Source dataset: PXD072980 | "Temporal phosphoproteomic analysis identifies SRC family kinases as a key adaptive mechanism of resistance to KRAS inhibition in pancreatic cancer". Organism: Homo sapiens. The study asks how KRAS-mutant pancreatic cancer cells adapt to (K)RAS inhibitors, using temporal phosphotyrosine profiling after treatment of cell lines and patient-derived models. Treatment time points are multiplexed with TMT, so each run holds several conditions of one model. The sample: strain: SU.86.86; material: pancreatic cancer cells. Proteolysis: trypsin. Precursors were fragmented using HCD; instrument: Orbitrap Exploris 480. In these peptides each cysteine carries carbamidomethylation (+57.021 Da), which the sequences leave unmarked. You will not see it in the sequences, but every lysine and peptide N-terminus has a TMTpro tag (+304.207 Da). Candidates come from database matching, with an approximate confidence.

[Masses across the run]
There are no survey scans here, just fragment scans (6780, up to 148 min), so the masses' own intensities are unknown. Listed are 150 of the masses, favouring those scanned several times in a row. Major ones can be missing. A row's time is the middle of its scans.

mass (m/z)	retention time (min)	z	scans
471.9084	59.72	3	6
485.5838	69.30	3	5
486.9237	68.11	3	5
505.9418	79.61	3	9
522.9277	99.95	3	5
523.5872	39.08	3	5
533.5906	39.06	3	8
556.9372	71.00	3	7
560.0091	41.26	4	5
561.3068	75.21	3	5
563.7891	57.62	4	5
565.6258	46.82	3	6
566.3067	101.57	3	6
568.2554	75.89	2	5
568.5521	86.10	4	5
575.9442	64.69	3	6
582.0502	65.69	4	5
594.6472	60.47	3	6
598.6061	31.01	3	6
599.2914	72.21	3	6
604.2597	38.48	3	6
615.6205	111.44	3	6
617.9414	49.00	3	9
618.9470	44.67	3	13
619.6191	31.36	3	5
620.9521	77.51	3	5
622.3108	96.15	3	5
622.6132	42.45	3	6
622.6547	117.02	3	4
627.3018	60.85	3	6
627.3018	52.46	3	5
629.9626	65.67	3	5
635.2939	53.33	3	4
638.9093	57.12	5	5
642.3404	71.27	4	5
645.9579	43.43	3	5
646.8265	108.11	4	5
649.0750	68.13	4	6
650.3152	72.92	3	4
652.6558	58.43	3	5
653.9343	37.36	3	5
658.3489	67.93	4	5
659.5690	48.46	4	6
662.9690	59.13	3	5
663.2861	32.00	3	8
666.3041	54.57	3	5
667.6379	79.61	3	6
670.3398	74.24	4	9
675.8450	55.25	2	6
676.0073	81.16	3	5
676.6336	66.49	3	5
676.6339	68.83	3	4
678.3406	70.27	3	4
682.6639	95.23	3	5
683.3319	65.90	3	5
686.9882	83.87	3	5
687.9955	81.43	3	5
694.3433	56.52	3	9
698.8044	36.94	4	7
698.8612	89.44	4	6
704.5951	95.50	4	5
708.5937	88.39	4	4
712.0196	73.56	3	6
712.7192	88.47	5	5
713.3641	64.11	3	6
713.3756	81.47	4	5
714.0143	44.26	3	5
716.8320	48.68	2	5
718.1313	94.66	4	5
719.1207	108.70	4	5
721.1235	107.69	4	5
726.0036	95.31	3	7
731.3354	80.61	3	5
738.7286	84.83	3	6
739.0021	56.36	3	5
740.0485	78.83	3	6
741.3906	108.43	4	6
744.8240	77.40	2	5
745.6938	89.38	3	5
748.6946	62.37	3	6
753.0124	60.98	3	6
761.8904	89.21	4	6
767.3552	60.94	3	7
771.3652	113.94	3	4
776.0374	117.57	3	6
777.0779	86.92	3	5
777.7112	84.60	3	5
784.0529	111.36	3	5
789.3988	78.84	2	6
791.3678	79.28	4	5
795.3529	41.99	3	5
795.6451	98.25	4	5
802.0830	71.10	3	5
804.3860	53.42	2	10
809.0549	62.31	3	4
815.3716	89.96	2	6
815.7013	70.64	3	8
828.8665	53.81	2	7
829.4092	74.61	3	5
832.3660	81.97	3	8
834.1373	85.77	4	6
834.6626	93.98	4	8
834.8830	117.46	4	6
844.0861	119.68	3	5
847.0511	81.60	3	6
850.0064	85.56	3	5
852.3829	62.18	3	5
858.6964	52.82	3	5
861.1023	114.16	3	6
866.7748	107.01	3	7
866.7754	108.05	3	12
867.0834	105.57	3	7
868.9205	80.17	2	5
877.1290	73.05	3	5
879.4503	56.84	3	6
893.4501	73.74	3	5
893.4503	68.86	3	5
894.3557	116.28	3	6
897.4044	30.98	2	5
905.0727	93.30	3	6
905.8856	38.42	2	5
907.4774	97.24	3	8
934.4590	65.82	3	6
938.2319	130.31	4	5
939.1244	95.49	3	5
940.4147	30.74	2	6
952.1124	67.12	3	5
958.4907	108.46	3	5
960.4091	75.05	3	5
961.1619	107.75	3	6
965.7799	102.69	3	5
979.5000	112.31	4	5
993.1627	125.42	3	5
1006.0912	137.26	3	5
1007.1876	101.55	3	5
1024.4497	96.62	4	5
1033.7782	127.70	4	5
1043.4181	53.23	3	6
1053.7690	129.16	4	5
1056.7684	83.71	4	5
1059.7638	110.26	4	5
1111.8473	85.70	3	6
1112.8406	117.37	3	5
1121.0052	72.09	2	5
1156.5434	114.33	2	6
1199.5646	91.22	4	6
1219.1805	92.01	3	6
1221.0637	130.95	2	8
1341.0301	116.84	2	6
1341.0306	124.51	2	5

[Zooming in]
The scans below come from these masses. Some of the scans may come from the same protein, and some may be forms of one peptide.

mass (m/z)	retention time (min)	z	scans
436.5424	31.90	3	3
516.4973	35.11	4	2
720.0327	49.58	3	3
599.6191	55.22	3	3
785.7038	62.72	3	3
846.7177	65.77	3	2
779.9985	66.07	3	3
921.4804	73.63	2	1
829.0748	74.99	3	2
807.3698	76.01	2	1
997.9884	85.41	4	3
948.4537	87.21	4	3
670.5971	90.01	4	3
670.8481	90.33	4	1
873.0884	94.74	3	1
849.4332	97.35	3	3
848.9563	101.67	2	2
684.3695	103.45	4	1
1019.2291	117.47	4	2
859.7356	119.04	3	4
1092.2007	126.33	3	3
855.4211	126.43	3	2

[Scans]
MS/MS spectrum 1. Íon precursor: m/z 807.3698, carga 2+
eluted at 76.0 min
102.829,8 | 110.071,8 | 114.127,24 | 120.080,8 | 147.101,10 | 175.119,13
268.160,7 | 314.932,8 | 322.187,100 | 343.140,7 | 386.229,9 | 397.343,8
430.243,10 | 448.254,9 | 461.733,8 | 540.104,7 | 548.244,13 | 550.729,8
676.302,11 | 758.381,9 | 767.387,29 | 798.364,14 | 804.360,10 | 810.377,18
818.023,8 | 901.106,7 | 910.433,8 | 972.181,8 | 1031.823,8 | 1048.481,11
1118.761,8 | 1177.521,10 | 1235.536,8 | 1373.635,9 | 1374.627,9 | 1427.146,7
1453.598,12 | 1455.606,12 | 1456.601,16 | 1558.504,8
Peaks accounted for: {"Imm-F": 120.08, "y1": 175.12, "y2": 322.19, "b1": 548.24, "b2": 676.30, "precursor-H3PO4++": 758.38, "precursor-H2O++": 798.36, "b3": 804.36, "y6": 810.38, "b5": 1048.48, "b6": 1177.52}
Candidate: Y(ph)QQPFEDFR (confidence 99%)

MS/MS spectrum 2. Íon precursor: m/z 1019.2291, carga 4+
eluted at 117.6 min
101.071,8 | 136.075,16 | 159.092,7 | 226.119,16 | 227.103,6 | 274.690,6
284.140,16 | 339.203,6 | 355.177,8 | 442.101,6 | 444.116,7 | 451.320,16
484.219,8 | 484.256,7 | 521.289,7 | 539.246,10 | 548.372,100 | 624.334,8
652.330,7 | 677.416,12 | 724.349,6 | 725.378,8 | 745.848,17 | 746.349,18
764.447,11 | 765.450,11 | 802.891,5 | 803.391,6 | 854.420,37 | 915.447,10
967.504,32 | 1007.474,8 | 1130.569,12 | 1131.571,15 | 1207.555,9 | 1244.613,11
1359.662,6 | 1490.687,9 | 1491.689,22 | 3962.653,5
Peaks accounted for: {"Imm-Q": 101.07, "Imm-Y": 136.08, "Imm-W": 159.09, "int PQ": 226.12, "int PE": 227.10, "y2++": 274.69, "int PW": 284.14, "int PQL": 339.20, "int PWA": 355.18, "int AEY(ph)": 444.12, "y1": 451.32, "int PWAE": 484.22, "b2": 521.29, "int PESPQ": 539.25, "y2": 548.37, "int PESPQL": 652.33, "y3": 677.42, "b4": 725.38, "y9++": 745.85, "y9++ 13C": 746.35, "y4": 764.45, "b5": 854.42, "b6": 967.50, "y5": 1007.47, "b7": 1130.57, "b7 13C": 1131.57, "y7": 1207.56, "b8": 1244.61, "y9": 1490.69}
Candidate: SEGFELYNNSTQNGSPESPQLPWAEY(ph)SEPK (confidence 90%)

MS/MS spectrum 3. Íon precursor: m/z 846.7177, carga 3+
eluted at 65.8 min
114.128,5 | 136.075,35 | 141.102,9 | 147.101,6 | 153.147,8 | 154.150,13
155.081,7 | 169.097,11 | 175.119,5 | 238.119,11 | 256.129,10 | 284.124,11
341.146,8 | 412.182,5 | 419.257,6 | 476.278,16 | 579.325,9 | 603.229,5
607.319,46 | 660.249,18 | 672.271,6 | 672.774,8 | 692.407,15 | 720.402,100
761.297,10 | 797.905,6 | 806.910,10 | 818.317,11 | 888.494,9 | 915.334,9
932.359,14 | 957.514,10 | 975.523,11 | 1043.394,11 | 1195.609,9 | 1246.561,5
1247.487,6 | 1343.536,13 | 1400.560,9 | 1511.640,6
Peaks accounted for: {"Imm-Y": 136.08, "int PA-CO": 141.10, "int GP": 155.08, "int PA": 169.10, "y1": 175.12, "int PAS-H2O": 238.12, "int PAS": 256.13, "int PGE": 284.12, "int GPGE": 341.15, "int PGEQ": 412.18, "b1": 419.26, "b2": 476.28, "a3": 579.33, "y4": 603.23, "b3": 607.32, "y5": 660.25, "y12++": 672.27, "y12++ 13C": 672.77, "a4": 692.41, "b4": 720.40, "y6": 761.30, "y7": 818.32, "b6": 888.49, "y8-NH3": 915.33, "y8": 932.36, "b7-H2O": 957.51, "b7": 975.52, "y9-NH3": 1043.39, "b9": 1195.61, "y12": 1343.54, "y13": 1400.56}
Candidate: NGMLPASYGPGEQNGTGGY(ph)QR (confidence 99%)

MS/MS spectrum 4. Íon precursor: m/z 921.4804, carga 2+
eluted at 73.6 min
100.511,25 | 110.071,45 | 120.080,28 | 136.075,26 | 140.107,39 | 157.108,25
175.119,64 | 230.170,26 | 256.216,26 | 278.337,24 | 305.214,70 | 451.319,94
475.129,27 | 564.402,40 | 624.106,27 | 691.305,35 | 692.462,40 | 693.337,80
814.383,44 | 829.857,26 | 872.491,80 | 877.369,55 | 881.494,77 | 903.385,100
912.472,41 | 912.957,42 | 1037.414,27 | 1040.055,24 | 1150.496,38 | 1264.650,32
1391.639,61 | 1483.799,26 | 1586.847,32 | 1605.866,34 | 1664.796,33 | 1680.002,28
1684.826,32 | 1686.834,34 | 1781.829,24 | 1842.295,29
Peaks accounted for: {"Imm-Y": 136.08, "tag ion": 305.21, "y1": 451.32, "y2": 564.40, "y3": 692.46, "b4": 693.34, "precursor-H3PO4++": 872.49, "precursor-H2O++": 912.47, "precursor-NH3++": 912.96, "b6": 1037.41, "b7": 1150.50, "y7": 1264.65, "b9": 1391.64}
Candidate: SADDTY(ph)LQLK (confidence 99%)

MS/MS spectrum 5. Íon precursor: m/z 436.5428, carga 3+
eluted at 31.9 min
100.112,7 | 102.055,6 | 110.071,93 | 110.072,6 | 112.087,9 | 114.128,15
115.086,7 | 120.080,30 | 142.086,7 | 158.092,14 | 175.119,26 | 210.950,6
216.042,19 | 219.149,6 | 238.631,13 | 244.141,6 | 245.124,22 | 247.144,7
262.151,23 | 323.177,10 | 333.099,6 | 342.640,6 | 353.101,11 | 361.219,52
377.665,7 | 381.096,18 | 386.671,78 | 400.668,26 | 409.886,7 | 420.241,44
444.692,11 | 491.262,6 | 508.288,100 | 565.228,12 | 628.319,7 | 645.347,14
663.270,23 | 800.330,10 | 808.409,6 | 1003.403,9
Peaks accounted for: {"Imm-H": 110.07, "Imm-R-NH3": 112.09, "Imm-F": 120.08, "y1-NH3": 158.09, "y1": 175.12, "Imm-Y(ph)": 216.04, "int FV-CO": 219.15, "y2-H2O": 244.14, "y2-NH3": 245.12, "int FV": 247.14, "y2": 262.15, "y5++": 323.18, "int Y(ph)H-CO": 353.10, "y3": 361.22, "int Y(ph)H": 381.10, "b3++": 400.67, "b1": 420.24, "y6++": 444.69, "y4-NH3": 491.26, "y4": 508.29, "y5-NH3": 628.32, "y5": 645.35, "b2": 663.27, "b3": 800.33}
Candidate: DY(ph)HFVSR (confidence 99%)

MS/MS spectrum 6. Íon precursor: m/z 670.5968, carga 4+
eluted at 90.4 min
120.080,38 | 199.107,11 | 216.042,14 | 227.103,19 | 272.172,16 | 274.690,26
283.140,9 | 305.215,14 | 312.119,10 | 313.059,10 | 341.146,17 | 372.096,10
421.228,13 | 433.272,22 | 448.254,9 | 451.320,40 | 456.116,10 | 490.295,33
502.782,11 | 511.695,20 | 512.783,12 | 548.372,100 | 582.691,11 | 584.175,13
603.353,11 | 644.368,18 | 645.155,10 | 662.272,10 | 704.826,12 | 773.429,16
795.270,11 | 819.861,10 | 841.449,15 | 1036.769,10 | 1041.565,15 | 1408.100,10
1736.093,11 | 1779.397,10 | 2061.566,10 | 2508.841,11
Peaks accounted for: {"Imm-F": 120.08, "int PE-CO": 199.11, "int PE": 227.10, "y2++": 274.69, "int PGQ": 283.14, "tag ion": 305.22, "int PEN": 341.15, "b1": 433.27, "y1": 451.32, "b2": 490.30, "y2": 548.37, "b4": 644.37, "b6-H3PO4": 841.45, "b8-H3PO4": 1041.57}
Candidate: QGPGQS(ph)LSFPENYQTLPK (confidence 70%) / QGPGQSLSFPENY(ph)QTLPK (confidence 15%)
Positional isomers that this scan does not fully resolve.

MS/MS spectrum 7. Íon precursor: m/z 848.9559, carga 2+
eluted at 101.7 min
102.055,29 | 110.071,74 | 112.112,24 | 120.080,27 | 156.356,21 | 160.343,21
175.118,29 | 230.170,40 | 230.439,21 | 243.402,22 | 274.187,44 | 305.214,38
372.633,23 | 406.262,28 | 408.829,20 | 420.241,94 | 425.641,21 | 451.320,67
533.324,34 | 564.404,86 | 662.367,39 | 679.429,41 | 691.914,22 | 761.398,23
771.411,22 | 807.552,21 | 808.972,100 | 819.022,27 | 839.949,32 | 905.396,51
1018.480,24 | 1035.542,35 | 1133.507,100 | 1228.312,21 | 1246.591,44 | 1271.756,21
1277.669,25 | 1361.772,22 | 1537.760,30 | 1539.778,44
Peaks accounted for: {"Imm-E": 102.06, "tag ion": 305.21, "b1": 420.24, "y1": 451.32, "b2": 533.32, "y2": 564.40, "b3": 662.37, "y3": 679.43, "precursor-H2O++": 839.95, "b4": 905.40, "b5": 1018.48, "y5": 1035.54, "b6": 1133.51, "b7": 1246.59, "y7": 1277.67}
Candidate: DLEY(ph)LDLK (confidence 99%)

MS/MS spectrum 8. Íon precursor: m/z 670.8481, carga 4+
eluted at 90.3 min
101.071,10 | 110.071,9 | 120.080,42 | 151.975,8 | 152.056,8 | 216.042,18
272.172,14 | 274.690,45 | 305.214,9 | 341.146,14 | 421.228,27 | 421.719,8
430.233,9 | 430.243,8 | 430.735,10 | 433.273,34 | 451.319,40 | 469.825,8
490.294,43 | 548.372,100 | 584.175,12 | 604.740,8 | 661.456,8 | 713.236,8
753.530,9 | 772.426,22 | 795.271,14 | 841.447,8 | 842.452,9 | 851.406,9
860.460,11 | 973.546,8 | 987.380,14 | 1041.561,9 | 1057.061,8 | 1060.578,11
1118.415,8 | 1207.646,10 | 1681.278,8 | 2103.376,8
Peaks accounted for: {"Imm-Q": 101.07, "Imm-F": 120.08, "Imm-Y(ph)": 216.04, "y2++": 274.69, "tag ion": 305.21, "int PEN": 341.15, "b1": 433.27, "y1": 451.32, "b2": 490.29, "y2": 548.37, "int PENY(ph)": 584.18, "y3": 661.46, "b5": 772.43, "b6-H2O": 841.45, "b6-H2O 13C": 842.45, "b8-H2O": 1041.56}
Candidate: QGPGQSLSFPENY(ph)QTLPK at M+1 (confidence 60%) / QGPGQS(ph)LSFPENYQTLPK at M+1 (confidence 15%) / QGPGQSLS(ph)FPENYQTLPK at M+1 (confidence 5%)
Positional isomers that this scan does not fully resolve.

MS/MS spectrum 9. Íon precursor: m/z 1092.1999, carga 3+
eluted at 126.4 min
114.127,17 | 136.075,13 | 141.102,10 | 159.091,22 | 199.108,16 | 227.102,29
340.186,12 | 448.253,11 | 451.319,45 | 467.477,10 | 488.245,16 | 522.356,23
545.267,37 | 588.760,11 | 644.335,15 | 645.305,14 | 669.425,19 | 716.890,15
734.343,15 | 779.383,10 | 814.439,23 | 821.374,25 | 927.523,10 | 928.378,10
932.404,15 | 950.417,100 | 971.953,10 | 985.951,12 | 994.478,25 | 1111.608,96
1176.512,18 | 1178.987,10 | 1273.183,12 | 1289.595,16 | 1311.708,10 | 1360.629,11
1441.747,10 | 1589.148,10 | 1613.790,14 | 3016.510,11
Peaks accounted for: {"Imm-Y": 136.08, "int EP-CO": 199.11, "int EP": 227.10, "int PEL": 340.19, "y4": 488.25, "y5": 545.27, "y6": 644.34, "b3": 734.34, "y8": 814.44, "b4": 821.37, "y9": 927.52, "b5-H2O": 932.40, "b5": 950.42, "y11": 1111.61, "b7": 1176.51, "b8": 1289.60, "b9": 1360.63, "y14": 1441.75, "y16": 1613.79}
Candidate: SY(ph)VSEPELATLSGDMAQPSLGLVGPESR (confidence 99%)

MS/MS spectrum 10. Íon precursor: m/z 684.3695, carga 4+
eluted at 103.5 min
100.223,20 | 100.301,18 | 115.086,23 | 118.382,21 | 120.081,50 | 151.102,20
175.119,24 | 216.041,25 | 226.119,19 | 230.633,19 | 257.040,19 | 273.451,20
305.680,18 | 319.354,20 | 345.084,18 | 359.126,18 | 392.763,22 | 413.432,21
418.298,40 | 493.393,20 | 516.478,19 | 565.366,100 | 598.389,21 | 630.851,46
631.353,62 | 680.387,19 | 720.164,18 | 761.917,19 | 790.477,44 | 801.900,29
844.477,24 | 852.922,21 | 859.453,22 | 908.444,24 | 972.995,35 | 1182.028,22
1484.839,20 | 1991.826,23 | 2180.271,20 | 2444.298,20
Peaks accounted for: {"Imm-F": 120.08, "y1": 175.12, "Imm-Y(ph)": 216.04, "b1": 418.30, "b2": 565.37, "y10++": 630.85, "y10++ 13C": 631.35, "y11++": 680.39, "b4": 790.48, "y12++": 801.90, "y7": 844.48, "y15++": 973.00}
Candidate: LFPQLQTY(ph)VPYRPHPPQLR (confidence 85%)

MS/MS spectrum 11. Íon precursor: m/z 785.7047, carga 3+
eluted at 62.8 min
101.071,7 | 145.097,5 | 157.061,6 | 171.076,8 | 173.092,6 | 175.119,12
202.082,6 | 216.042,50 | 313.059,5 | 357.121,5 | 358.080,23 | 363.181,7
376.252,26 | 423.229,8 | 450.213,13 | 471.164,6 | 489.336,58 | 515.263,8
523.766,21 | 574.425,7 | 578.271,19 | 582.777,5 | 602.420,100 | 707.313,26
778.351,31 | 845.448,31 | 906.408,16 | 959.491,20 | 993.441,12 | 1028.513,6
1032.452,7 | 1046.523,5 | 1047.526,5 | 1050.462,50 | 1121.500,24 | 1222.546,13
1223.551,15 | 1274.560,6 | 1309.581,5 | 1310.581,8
Peaks accounted for: {"Imm-Q": 101.07, "int TA-CO": 145.10, "int TA": 173.09, "y1": 175.12, "int NS": 202.08, "Imm-Y(ph)": 216.04, "int IY(ph)": 357.12, "int Y(ph)N": 358.08, "y3": 363.18, "b1": 376.25, "y4": 450.21, "int IY(ph)N": 471.16, "b2": 489.34, "a3": 574.43, "y5": 578.27, "b3": 602.42, "y6": 707.31, "y7": 778.35, "b4": 845.45, "y8": 906.41, "b5": 959.49, "y9": 993.44, "b6-H2O": 1028.51, "y10-H2O": 1032.45, "b6": 1046.52, "b6 13C": 1047.53, "y10": 1050.46, "y11": 1121.50, "y12": 1222.55, "y12 13C": 1223.55, "y13": 1309.58, "y13 13C": 1310.58}
Candidate: ALIY(ph)NSSTAGSQAEQSGMR (confidence 99%)

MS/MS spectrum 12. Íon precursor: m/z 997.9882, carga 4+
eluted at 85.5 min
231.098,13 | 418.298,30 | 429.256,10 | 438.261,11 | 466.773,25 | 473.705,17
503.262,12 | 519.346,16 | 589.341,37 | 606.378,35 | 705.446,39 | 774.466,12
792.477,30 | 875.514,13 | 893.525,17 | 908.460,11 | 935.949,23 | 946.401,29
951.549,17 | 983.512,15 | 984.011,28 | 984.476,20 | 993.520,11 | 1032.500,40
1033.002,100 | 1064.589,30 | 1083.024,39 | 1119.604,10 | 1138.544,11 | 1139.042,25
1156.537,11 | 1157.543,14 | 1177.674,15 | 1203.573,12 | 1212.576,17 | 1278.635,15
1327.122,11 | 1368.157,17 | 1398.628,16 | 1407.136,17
Peaks accounted for: {"int TE": 231.10, "b1": 418.30, "y7++": 473.71, "b2": 519.35, "b3": 606.38, "b4": 705.45, "b5-H2O": 774.47, "b5": 792.48, "b6-H2O": 875.51, "b6": 893.53, "y7": 946.40, "y17++": 1032.50, "b8": 1064.59, "y18++": 1083.02, "y9": 1156.54, "y30+++": 1157.54, "b9": 1177.67}
Candidate: ITSVSTGNLCTEEQTPPPRPEAYPIPTQTY(ph)TR (confidence 85%)

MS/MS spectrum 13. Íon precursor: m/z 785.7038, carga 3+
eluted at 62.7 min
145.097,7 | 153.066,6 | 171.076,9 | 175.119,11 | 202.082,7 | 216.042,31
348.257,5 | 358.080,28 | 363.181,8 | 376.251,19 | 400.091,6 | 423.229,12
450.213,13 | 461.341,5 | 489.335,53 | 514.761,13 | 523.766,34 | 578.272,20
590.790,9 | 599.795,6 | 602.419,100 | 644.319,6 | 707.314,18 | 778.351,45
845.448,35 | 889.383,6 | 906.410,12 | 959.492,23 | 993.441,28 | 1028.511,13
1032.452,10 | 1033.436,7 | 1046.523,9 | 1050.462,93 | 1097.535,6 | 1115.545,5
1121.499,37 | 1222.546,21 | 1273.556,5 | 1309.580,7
The same precursor as scan 11 and at about the same time. Recurring here: that scan's y6, y7, y8, y9, y10, y11, y12 and y13.
Peaks accounted for: {"y1": 175.12, "int NS": 202.08, "Imm-Y(ph)": 216.04, "a1": 348.26, "int Y(ph)N": 358.08, "y3": 363.18, "b1": 376.25, "y4": 450.21, "a2": 461.34, "b2": 489.34, "y5": 578.27, "b3": 602.42, "y6": 707.31, "y7": 778.35, "b4": 845.45, "y8-NH3": 889.38, "y8": 906.41, "b5": 959.49, "y9": 993.44, "b6-H2O": 1028.51, "y10-H2O": 1032.45, "y10-NH3": 1033.44, "b6": 1046.52, "y10": 1050.46, "b7-H2O": 1115.55, "y11": 1121.50, "y12": 1222.55, "y13": 1309.58}
Candidate: ALIY(ph)NSSTAGSQAEQSGMR (confidence 99%)

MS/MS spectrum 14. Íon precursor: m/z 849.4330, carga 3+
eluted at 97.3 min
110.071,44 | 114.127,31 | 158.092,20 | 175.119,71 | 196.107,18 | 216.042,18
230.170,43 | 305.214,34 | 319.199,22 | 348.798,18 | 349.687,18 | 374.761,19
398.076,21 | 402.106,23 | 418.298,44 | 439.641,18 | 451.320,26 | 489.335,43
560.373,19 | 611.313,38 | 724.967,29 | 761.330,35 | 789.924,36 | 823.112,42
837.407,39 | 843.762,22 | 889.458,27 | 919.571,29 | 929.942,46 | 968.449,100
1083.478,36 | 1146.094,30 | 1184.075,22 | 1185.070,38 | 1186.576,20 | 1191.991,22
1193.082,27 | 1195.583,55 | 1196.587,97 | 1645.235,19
Peaks accounted for: {"y1-NH3": 158.09, "y1": 175.12, "Imm-Y(ph)": 216.04, "tag ion": 305.21, "b1": 418.30, "b2": 489.34, "b3": 560.37, "y5": 611.31, "b8++": 789.92, "y7": 837.41, "precursor-NH3+++": 843.76, "y8": 968.45, "y9": 1083.48}
Candidate: LAAEVY(ph)KDMPETSFTR (confidence 99%)

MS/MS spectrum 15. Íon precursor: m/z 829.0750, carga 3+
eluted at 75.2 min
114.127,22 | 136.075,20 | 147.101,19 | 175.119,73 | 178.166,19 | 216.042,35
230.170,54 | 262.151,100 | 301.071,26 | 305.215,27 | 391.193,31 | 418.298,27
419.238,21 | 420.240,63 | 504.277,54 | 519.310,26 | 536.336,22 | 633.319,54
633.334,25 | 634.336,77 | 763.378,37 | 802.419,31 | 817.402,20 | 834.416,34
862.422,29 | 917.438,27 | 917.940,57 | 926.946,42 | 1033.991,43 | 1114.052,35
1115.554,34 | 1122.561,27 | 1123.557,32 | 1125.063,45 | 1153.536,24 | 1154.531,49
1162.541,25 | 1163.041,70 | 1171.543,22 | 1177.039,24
Peaks accounted for: {"Imm-Y": 136.08, "y1": 175.12, "y2": 262.15, "tag ion": 305.22, "y3": 391.19, "y4": 504.28}
Candidate: VCGHTYEEDAIVRM(ox)IESR (confidence 65%)

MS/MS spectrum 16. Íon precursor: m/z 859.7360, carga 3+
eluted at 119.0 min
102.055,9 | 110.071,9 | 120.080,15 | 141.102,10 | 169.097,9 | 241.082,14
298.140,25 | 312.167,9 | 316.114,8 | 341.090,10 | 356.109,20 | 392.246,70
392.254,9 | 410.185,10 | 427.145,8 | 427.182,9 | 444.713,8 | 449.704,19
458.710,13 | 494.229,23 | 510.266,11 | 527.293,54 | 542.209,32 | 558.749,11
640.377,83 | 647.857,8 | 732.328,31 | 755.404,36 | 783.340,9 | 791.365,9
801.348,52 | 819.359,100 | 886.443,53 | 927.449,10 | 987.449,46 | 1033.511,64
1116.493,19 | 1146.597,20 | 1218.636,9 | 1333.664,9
Peaks accounted for: {"Imm-E": 102.06, "Imm-F": 120.08, "int PA-CO": 141.10, "int PA": 169.10, "int PAE": 298.14, "y3-NH3": 312.17, "int EDA": 316.11, "int PY(ph)": 341.09, "b1": 392.25, "int PAEE": 427.18, "y5-NH3": 510.27, "y5": 527.29, "int PAEED": 542.21, "y6": 640.38, "b3": 732.33, "y7": 755.40, "a4": 791.37, "b4-H2O": 801.35, "b4": 819.36, "y8": 886.44, "b6": 987.45, "y9": 1033.51, "b7": 1116.49, "y10": 1146.60}
Candidate: SPY(ph)SPAEEDALFMDLPTGPR (confidence 99%)

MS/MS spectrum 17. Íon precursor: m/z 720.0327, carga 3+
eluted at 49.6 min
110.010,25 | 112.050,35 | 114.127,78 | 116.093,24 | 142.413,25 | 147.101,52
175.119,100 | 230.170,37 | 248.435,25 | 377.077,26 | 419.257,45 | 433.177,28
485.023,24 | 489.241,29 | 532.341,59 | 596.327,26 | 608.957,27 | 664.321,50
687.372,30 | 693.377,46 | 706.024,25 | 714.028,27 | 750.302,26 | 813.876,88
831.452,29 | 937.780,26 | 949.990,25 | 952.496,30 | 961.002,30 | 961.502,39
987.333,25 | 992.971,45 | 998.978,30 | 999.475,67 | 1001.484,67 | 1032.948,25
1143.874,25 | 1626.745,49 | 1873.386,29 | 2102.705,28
Peaks accounted for: {"y1": 175.12, "b1": 419.26, "y4": 489.24, "b2": 532.34, "y7++": 664.32, "precursor-H3PO4+++": 687.37, "precursor-H2O+++": 714.03, "y10++": 813.88, "b5": 831.45, "y10": 1626.75}
Candidate: NLPSDY(ph)KYAQDR (confidence 55%) / NLPSDYKY(ph)AQDR (confidence 35%)
Positional isomers that this scan does not fully resolve.

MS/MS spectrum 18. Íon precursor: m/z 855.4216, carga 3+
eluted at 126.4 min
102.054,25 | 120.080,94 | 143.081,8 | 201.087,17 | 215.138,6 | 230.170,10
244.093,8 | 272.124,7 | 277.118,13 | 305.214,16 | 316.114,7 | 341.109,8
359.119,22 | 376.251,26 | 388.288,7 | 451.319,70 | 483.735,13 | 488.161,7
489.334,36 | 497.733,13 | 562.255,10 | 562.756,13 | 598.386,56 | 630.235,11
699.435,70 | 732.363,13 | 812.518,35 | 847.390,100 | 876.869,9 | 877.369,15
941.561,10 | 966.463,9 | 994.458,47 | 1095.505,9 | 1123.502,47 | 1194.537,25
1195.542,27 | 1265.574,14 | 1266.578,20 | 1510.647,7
Peaks accounted for: {"Imm-E": 102.05, "Imm-F": 120.08, "int AA": 143.08, "int EA": 201.09, "int LT": 215.14, "int NE": 244.09, "int EAA": 272.12, "int FE": 277.12, "tag ion": 305.21, "int AED": 316.11, "int EDN-H2O": 341.11, "int EDN": 359.12, "b1": 376.25, "y1": 451.32, "int EDNE": 488.16, "b2": 489.33, "y2": 598.39, "y3": 699.44, "b3": 732.36, "y4": 812.52, "b4": 847.39, "y5": 941.56, "a5": 966.46, "b5": 994.46, "a6": 1095.51, "b6": 1123.50, "b7": 1194.54, "b7 13C": 1195.54, "b8": 1265.57, "b8 13C": 1266.58}
Candidate: AIY(ph)DFEAAEDNELTFK (confidence 99%)

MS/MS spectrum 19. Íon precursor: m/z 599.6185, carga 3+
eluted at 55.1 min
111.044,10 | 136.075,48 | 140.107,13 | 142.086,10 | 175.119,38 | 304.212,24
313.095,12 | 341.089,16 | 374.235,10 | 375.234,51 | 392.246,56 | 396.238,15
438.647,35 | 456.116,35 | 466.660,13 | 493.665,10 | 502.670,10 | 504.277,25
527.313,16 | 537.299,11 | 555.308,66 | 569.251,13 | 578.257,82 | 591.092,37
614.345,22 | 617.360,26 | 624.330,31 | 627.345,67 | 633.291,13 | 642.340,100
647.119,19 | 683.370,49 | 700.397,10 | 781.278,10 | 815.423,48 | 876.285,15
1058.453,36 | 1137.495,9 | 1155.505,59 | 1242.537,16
Peaks accounted for: none made
Candidate: unassigned

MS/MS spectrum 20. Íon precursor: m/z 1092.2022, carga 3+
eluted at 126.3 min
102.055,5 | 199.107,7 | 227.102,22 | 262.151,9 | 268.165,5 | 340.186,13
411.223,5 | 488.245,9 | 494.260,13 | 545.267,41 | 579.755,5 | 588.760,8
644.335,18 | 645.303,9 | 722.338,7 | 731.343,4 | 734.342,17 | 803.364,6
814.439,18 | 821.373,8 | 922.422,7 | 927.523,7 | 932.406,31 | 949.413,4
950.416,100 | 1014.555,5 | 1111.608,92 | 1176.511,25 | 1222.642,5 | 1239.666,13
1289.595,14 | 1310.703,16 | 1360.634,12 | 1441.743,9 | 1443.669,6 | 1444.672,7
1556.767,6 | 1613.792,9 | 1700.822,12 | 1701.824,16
The same precursor as scan 9 and at about the same time. Recurring here: that scan's y4, y5, y6, y8, y9, y11, y14 and y16.
Peaks accounted for: {"Imm-E": 102.06, "int EP-CO": 199.11, "int EP": 227.10, "y2": 262.15, "int PEL": 340.19, "int PELA": 411.22, "y4": 488.25, "y5": 545.27, "y6": 644.34, "b3": 734.34, "b4-H2O": 803.36, "y8": 814.44, "b4": 821.37, "a5": 922.42, "y9": 927.52, "b5-H2O": 932.41, "b5": 950.42, "y10": 1014.56, "y11": 1111.61, "b7": 1176.51, "y12-NH3": 1222.64, "y12": 1239.67, "b8": 1289.60, "y13": 1310.70, "b9": 1360.63, "y14": 1441.74, "b10-H2O": 1443.67, "b10-H2O 13C": 1444.67, "y15": 1556.77, "y16": 1613.79, "y17": 1700.82, "y17 13C": 1701.82}
Candidate: SY(ph)VSEPELATLSGDMAQPSLGLVGPESR (confidence 99%)

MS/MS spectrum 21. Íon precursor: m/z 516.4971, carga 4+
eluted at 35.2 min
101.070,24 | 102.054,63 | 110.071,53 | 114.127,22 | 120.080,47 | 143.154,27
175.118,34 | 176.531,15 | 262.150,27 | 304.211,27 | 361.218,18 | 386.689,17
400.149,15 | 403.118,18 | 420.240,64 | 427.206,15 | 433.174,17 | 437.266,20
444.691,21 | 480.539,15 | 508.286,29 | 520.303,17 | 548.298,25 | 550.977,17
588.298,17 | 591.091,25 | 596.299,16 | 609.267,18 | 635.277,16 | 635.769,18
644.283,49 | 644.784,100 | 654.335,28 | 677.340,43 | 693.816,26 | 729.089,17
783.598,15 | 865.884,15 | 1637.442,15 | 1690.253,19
Against scan 5, this peptide measures about 755.35 Da heavier. The peaks in common include that scan's b1, y1, y2, y3, y4 and y6++.
Peaks accounted for: {"Imm-Q": 101.07, "Imm-E": 102.05, "Imm-H": 110.07, "Imm-F": 120.08, "y1": 175.12, "y2": 262.15, "y3": 361.22, "b1": 420.24, "y6++": 444.69, "y4": 508.29, "a2": 520.30, "b2": 548.30, "b8++": 588.30, "y10-H2O++": 635.28, "y10-NH3++": 635.77, "y10++": 644.28, "b3": 677.34, "y11++": 693.82}
Candidate: DQEVAGRDY(ph)HFVSR (confidence 99%)

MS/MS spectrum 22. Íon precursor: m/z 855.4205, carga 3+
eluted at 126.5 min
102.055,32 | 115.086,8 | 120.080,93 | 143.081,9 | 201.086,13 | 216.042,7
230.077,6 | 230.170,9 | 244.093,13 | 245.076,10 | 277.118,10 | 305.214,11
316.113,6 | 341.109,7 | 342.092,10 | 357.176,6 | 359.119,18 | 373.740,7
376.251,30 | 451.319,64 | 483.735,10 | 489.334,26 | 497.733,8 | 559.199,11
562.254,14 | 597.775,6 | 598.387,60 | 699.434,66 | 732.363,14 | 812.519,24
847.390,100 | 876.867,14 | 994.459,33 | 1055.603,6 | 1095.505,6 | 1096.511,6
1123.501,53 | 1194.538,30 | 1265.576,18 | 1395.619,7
The same precursor as scan 18 and at about the same time. The peaks in common include that scan's b5, b6, b7, b8, y1, y2, y3 and y4.
Peaks accounted for: {"Imm-E": 102.06, "int AA-CO": 115.09, "Imm-F": 120.08, "int AA": 143.08, "int EA": 201.09, "Imm-Y(ph)": 216.04, "int DN": 230.08, "int NE": 244.09, "int ED": 245.08, "int FE": 277.12, "tag ion": 305.21, "int AED": 316.11, "int EDN-H2O": 341.11, "int NEL": 357.18, "int EDN": 359.12, "b1": 376.25, "y1": 451.32, "b2": 489.33, "y2": 598.39, "y3": 699.43, "b3": 732.36, "y4": 812.52, "b4": 847.39, "b5": 994.46, "y6": 1055.60, "a6": 1095.51, "a6 13C": 1096.51, "b6": 1123.50, "b7": 1194.54, "b8": 1265.58}
Candidate: AIY(ph)DFEAAEDNELTFK (confidence 99%)

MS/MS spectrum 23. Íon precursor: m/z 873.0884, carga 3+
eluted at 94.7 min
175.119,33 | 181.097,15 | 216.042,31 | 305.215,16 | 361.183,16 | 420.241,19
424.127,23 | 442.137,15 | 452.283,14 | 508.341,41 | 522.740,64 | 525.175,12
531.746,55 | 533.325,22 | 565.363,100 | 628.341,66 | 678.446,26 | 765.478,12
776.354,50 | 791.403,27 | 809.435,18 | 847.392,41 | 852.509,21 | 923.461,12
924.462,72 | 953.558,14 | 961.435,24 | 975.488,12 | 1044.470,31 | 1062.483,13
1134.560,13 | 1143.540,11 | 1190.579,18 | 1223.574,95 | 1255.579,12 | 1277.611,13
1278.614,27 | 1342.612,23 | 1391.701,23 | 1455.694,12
Peaks accounted for: {"Imm-Y(ph)": 216.04, "tag ion": 305.22, "int PTY(ph)-H2O": 424.13, "int PTY(ph)": 442.14, "b1": 452.28, "y2": 508.34, "b2": 565.36, "y4": 678.45, "y5": 765.48, "b4": 809.44, "y6": 852.51, "b5": 924.46, "y7": 953.56, "b8": 1223.57}
Candidate: FLEDDPSDPTY(ph)TSSLGGK (confidence 95%) / FLEDDPSDPT(ph)YTSSLGGK (confidence 5%)
Positional isomers that this scan does not fully resolve.

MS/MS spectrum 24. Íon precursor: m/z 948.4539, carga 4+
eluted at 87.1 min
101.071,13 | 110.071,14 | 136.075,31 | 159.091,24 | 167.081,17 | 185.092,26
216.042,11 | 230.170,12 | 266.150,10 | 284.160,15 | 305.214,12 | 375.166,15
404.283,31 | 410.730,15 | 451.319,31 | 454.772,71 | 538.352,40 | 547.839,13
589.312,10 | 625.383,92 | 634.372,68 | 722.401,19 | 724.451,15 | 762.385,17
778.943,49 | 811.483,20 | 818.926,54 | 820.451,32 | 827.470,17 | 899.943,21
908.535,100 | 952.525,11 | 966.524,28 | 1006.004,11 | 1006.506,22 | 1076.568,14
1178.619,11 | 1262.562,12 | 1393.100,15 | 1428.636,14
Peaks accounted for: {"Imm-Q": 101.07, "Imm-H": 110.07, "Imm-Y": 136.08, "Imm-W": 159.09, "int PS-H2O": 167.08, "int PS": 185.09, "Imm-Y(ph)": 216.04, "int VPS-H2O": 266.15, "int VPS": 284.16, "tag ion": 305.21, "b1": 404.28, "y1": 451.32, "y6++": 454.77, "y2": 538.35, "y3": 625.38, "b3": 634.37, "y4": 724.45, "y5": 811.48, "b4": 820.45, "y6": 908.54, "b6": 1076.57}
Candidate: VTEWQQTY(ph)TYDSGIHSGANTCVPSVSSK (confidence 35%) / VTEWQQTYTY(ph)DSGIHSGANTCVPSVSSK (confidence 25%) / VTEWQQTYTYDSGIHSGANT(ph)CVPSVSSK (confidence 5%) / VTEWQQTYT(ph)YDSGIHSGANTCVPSVSSK (confidence 5%)
Positional isomers that this scan does not fully resolve.

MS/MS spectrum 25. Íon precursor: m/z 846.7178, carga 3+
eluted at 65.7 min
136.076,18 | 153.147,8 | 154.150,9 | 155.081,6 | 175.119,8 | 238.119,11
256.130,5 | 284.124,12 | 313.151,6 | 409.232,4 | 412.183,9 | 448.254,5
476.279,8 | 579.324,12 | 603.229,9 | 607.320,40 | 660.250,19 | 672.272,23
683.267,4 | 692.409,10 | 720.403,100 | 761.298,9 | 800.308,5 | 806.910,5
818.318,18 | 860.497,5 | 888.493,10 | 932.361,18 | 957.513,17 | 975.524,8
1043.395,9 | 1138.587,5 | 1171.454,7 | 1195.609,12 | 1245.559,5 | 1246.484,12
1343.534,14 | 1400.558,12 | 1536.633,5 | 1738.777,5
The same precursor as scan 3 and at about the same time. Shared peaks include scan 3's y4, y5, y6, y7, y8, y12, y12++ and y13.
Peaks accounted for: {"Imm-Y": 136.08, "int GP": 155.08, "y1": 175.12, "int PAS-H2O": 238.12, "int PAS": 256.13, "int PGE": 284.12, "int PGEQ": 412.18, "b2": 476.28, "a3": 579.32, "y4": 603.23, "b3": 607.32, "y5": 660.25, "y12++": 672.27, "a4": 692.41, "b4": 720.40, "y6": 761.30, "y7-H2O": 800.31, "y7": 818.32, "a6": 860.50, "b6": 888.49, "y8": 932.36, "b7-H2O": 957.51, "b7": 975.52, "y9-NH3": 1043.40, "b8": 1138.59, "y10-H2O": 1171.45, "b9": 1195.61, "y11": 1246.48, "y12": 1343.53, "y13": 1400.56}
Candidate: NGMLPASYGPGEQNGTGGY(ph)QR (confidence 99%)

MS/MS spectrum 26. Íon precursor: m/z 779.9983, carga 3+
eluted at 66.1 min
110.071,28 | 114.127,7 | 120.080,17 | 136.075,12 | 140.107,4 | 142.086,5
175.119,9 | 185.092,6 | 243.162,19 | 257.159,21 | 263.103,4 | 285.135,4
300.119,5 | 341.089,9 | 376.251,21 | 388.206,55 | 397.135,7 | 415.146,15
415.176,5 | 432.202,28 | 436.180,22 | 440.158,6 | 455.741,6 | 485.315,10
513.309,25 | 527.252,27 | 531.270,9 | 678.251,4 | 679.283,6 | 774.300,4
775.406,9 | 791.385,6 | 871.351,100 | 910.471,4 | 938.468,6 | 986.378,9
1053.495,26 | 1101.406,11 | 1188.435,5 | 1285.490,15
Peaks accounted for: {"Imm-H": 110.07, "Imm-F": 120.08, "Imm-Y": 136.08, "y1": 175.12, "int PS": 185.09, "b2++": 257.16, "int FD": 263.10, "int HF": 285.14, "int DPS": 300.12, "int PY(ph)": 341.09, "b1": 376.25, "b4++": 388.21, "int DPSD": 415.15, "y3-NH3": 415.18, "y3": 432.20, "y6++": 436.18, "int PY(ph)V": 440.16, "a2": 485.32, "b2": 513.31, "b6++": 527.25, "y4": 531.27, "y5": 774.30, "b4": 775.41, "y6": 871.35, "a5": 910.47, "b5": 938.47, "y7": 986.38, "b6": 1053.50, "y8": 1101.41, "y9": 1188.44, "y10": 1285.49}
Candidate: AHFDYDPSDDPY(ph)VPCR (confidence 99%)

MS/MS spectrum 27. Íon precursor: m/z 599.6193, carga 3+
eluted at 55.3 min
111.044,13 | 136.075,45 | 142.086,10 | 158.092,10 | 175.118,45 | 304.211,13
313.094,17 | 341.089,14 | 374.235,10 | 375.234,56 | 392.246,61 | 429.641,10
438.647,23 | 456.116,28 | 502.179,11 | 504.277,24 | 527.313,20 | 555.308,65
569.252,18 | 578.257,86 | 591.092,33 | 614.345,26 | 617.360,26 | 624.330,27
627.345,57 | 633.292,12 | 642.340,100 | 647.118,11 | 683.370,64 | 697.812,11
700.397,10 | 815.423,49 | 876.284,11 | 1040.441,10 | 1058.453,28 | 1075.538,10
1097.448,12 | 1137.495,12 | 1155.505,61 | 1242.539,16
Peaks accounted for: none made
Candidate: no reliable match

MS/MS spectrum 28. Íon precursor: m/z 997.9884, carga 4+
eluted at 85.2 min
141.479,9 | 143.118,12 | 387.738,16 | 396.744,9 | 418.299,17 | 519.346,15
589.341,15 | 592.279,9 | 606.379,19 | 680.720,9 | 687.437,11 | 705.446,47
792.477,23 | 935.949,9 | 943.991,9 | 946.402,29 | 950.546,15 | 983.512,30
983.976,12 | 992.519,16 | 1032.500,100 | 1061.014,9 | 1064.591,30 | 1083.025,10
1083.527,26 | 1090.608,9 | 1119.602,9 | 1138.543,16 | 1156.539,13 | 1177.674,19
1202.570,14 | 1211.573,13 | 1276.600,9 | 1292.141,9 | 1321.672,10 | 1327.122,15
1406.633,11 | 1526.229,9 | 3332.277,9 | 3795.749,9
The same precursor as scan 12 and at about the same time. Recurring here: that scan's b4, b5, b8, b9, y7, y9, y17++ and y18++.
Peaks accounted for: {"b1": 418.30, "b2": 519.35, "b3": 606.38, "b4-H2O": 687.44, "b4": 705.45, "b5": 792.48, "y7": 946.40, "b7": 950.55, "y16++": 983.98, "y17++": 1032.50, "b8": 1064.59, "y18++": 1083.03, "y18++ 13C": 1083.53, "y9": 1156.54, "b9": 1177.67, "y20-H2O++": 1202.57, "y20++": 1211.57, "y23++": 1406.63}
Candidate: ITSVSTGNLCTEEQTPPPRPEAYPIPTQTY(ph)TR (confidence 80%)

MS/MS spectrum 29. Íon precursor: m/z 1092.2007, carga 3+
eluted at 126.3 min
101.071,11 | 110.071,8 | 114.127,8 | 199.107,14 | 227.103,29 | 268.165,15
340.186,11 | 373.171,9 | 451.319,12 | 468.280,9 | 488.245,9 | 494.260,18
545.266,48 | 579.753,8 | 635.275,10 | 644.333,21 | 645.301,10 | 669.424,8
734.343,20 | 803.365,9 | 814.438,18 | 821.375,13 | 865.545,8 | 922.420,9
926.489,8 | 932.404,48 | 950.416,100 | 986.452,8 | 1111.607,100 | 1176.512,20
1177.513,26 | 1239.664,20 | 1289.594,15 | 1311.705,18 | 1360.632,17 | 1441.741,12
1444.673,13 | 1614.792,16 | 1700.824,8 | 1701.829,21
Same precursor as scan 9 and at about the same time. The peaks in common include scan 9's b8, b9, y4, y5, y6, y8, y11 and y14.
Peaks accounted for: {"Imm-Q": 101.07, "int EP-CO": 199.11, "int EP": 227.10, "int PEL": 340.19, "int LSGD": 373.17, "int PSLGL": 468.28, "y4": 488.25, "y5": 545.27, "b2": 635.28, "y6": 644.33, "b3": 734.34, "b4-H2O": 803.37, "y8": 814.44, "b4": 821.38, "a5": 922.42, "b5-H2O": 932.40, "b5": 950.42, "y11": 1111.61, "b7": 1176.51, "b7 13C": 1177.51, "y12": 1239.66, "b8": 1289.59, "b9": 1360.63, "y14": 1441.74, "y17": 1700.82}
Candidate: SY(ph)VSEPELATLSGDMAQPSLGLVGPESR (confidence 99%)

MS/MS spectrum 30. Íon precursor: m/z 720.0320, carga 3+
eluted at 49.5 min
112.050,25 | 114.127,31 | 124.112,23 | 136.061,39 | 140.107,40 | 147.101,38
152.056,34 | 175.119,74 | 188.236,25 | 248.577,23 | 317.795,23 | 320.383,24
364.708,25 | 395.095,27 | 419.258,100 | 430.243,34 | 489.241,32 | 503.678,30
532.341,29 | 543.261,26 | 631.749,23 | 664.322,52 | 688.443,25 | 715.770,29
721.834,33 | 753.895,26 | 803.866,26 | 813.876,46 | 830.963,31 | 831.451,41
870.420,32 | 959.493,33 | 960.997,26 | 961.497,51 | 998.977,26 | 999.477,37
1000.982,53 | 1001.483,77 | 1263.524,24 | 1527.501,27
Peaks accounted for: {"y1": 175.12, "b1": 419.26, "y4": 489.24, "b2": 532.34, "y7++": 664.32, "y8++": 721.83, "b7++": 753.90, "y10++": 813.88, "b5": 831.45, "y11++": 870.42}
Candidate: NLPSDY(ph)KYAQDR (confidence 90%) / NLPSDYKY(ph)AQDR (confidence 10%)
Positional isomers that this scan does not fully resolve.

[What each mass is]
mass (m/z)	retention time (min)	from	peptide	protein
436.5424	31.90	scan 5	DY(ph)HFVSR	PALS1
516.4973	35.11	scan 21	DQEVAGRDY(ph)HFVSR	PALS1
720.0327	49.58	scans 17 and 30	NLPSDY(ph)KYAQDR (site uncertain)	PLEKHA7
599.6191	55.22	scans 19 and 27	unassigned	-
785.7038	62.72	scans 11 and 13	ALIY(ph)NSSTAGSQAEQSGMR	PLEKHA7
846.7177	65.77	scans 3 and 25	NGMLPASYGPGEQNGTGGY(ph)QR	PLEKHA7
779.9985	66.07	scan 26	AHFDYDPSDDPY(ph)VPCR	PALS1
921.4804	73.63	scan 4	SADDTY(ph)LQLK	PLEKHA7
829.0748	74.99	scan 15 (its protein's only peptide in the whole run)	VCGHTYEEDAIVRM(ox)IESR (uncertain)	NSMCE2, if the peptide is right (rests on one peptide)
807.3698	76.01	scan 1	Y(ph)QQPFEDFR	PLCG1
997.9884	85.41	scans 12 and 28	ITSVSTGNLCTEEQTPPPRPEAYPIPTQTY(ph)TR	AFDN
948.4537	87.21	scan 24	VTEWQQTY(ph)TYDSGIHSGANTCVPSVSSK (only a guess)	JUP, if the peptide is right
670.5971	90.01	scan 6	QGPGQS(ph)LSFPENYQTLPK (site uncertain)	PLEKHA7
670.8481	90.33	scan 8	QGPGQSLSFPENY(ph)QTLPK at M+1 (uncertain)	PLEKHA7, if the peptide is right
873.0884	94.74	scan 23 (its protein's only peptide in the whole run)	FLEDDPSDPTY(ph)TSSLGGK (site uncertain)	EPHB3 (rests on one peptide)
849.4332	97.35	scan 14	LAAEVY(ph)KDMPETSFTR	AFDN
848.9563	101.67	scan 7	DLEY(ph)LDLK	PLEKHA7
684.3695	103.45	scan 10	LFPQLQTY(ph)VPYRPHPPQLR	PLEKHA7
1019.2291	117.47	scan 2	SEGFELYNNSTQNGSPESPQLPWAEY(ph)SEPK	AFDN
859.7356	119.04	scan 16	SPY(ph)SPAEEDALFMDLPTGPR	PLEKHA7
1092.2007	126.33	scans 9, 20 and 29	SY(ph)VSEPELATLSGDMAQPSLGLVGPESR	PLEKHA7
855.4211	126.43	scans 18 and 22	AIY(ph)DFEAAEDNELTFK	STAM

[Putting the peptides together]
- Scans 2, 12 and 14: 3 peptides of Afadin (AFDN, P55196). These scans cover residues 198-213, 1126-1155 and 1197-1228 of its 1824 residues. Scan 28 may belong here too.
- Scans 3, 4, 6, 7, 9, 10, 11, 13, 16, 17, 20, 25, 29 and 30: 9 peptides of Pleckstrin homology domain-containing family A member 7 (PLEKHA7, Q6IQ23). These scans cover residues 240-258, 363-382, 394-414, 458-475, 490-501, 651-660, 662-669, 881-899 and 983-1010 of its 1121 residues. Scan 8 may belong here too.
- Scans 5, 21 and 26: 3 peptides of Protein PALS1 (PALS1, Q8N3R9). These scans cover residues 352-367 and 520-533 of its 675 residues.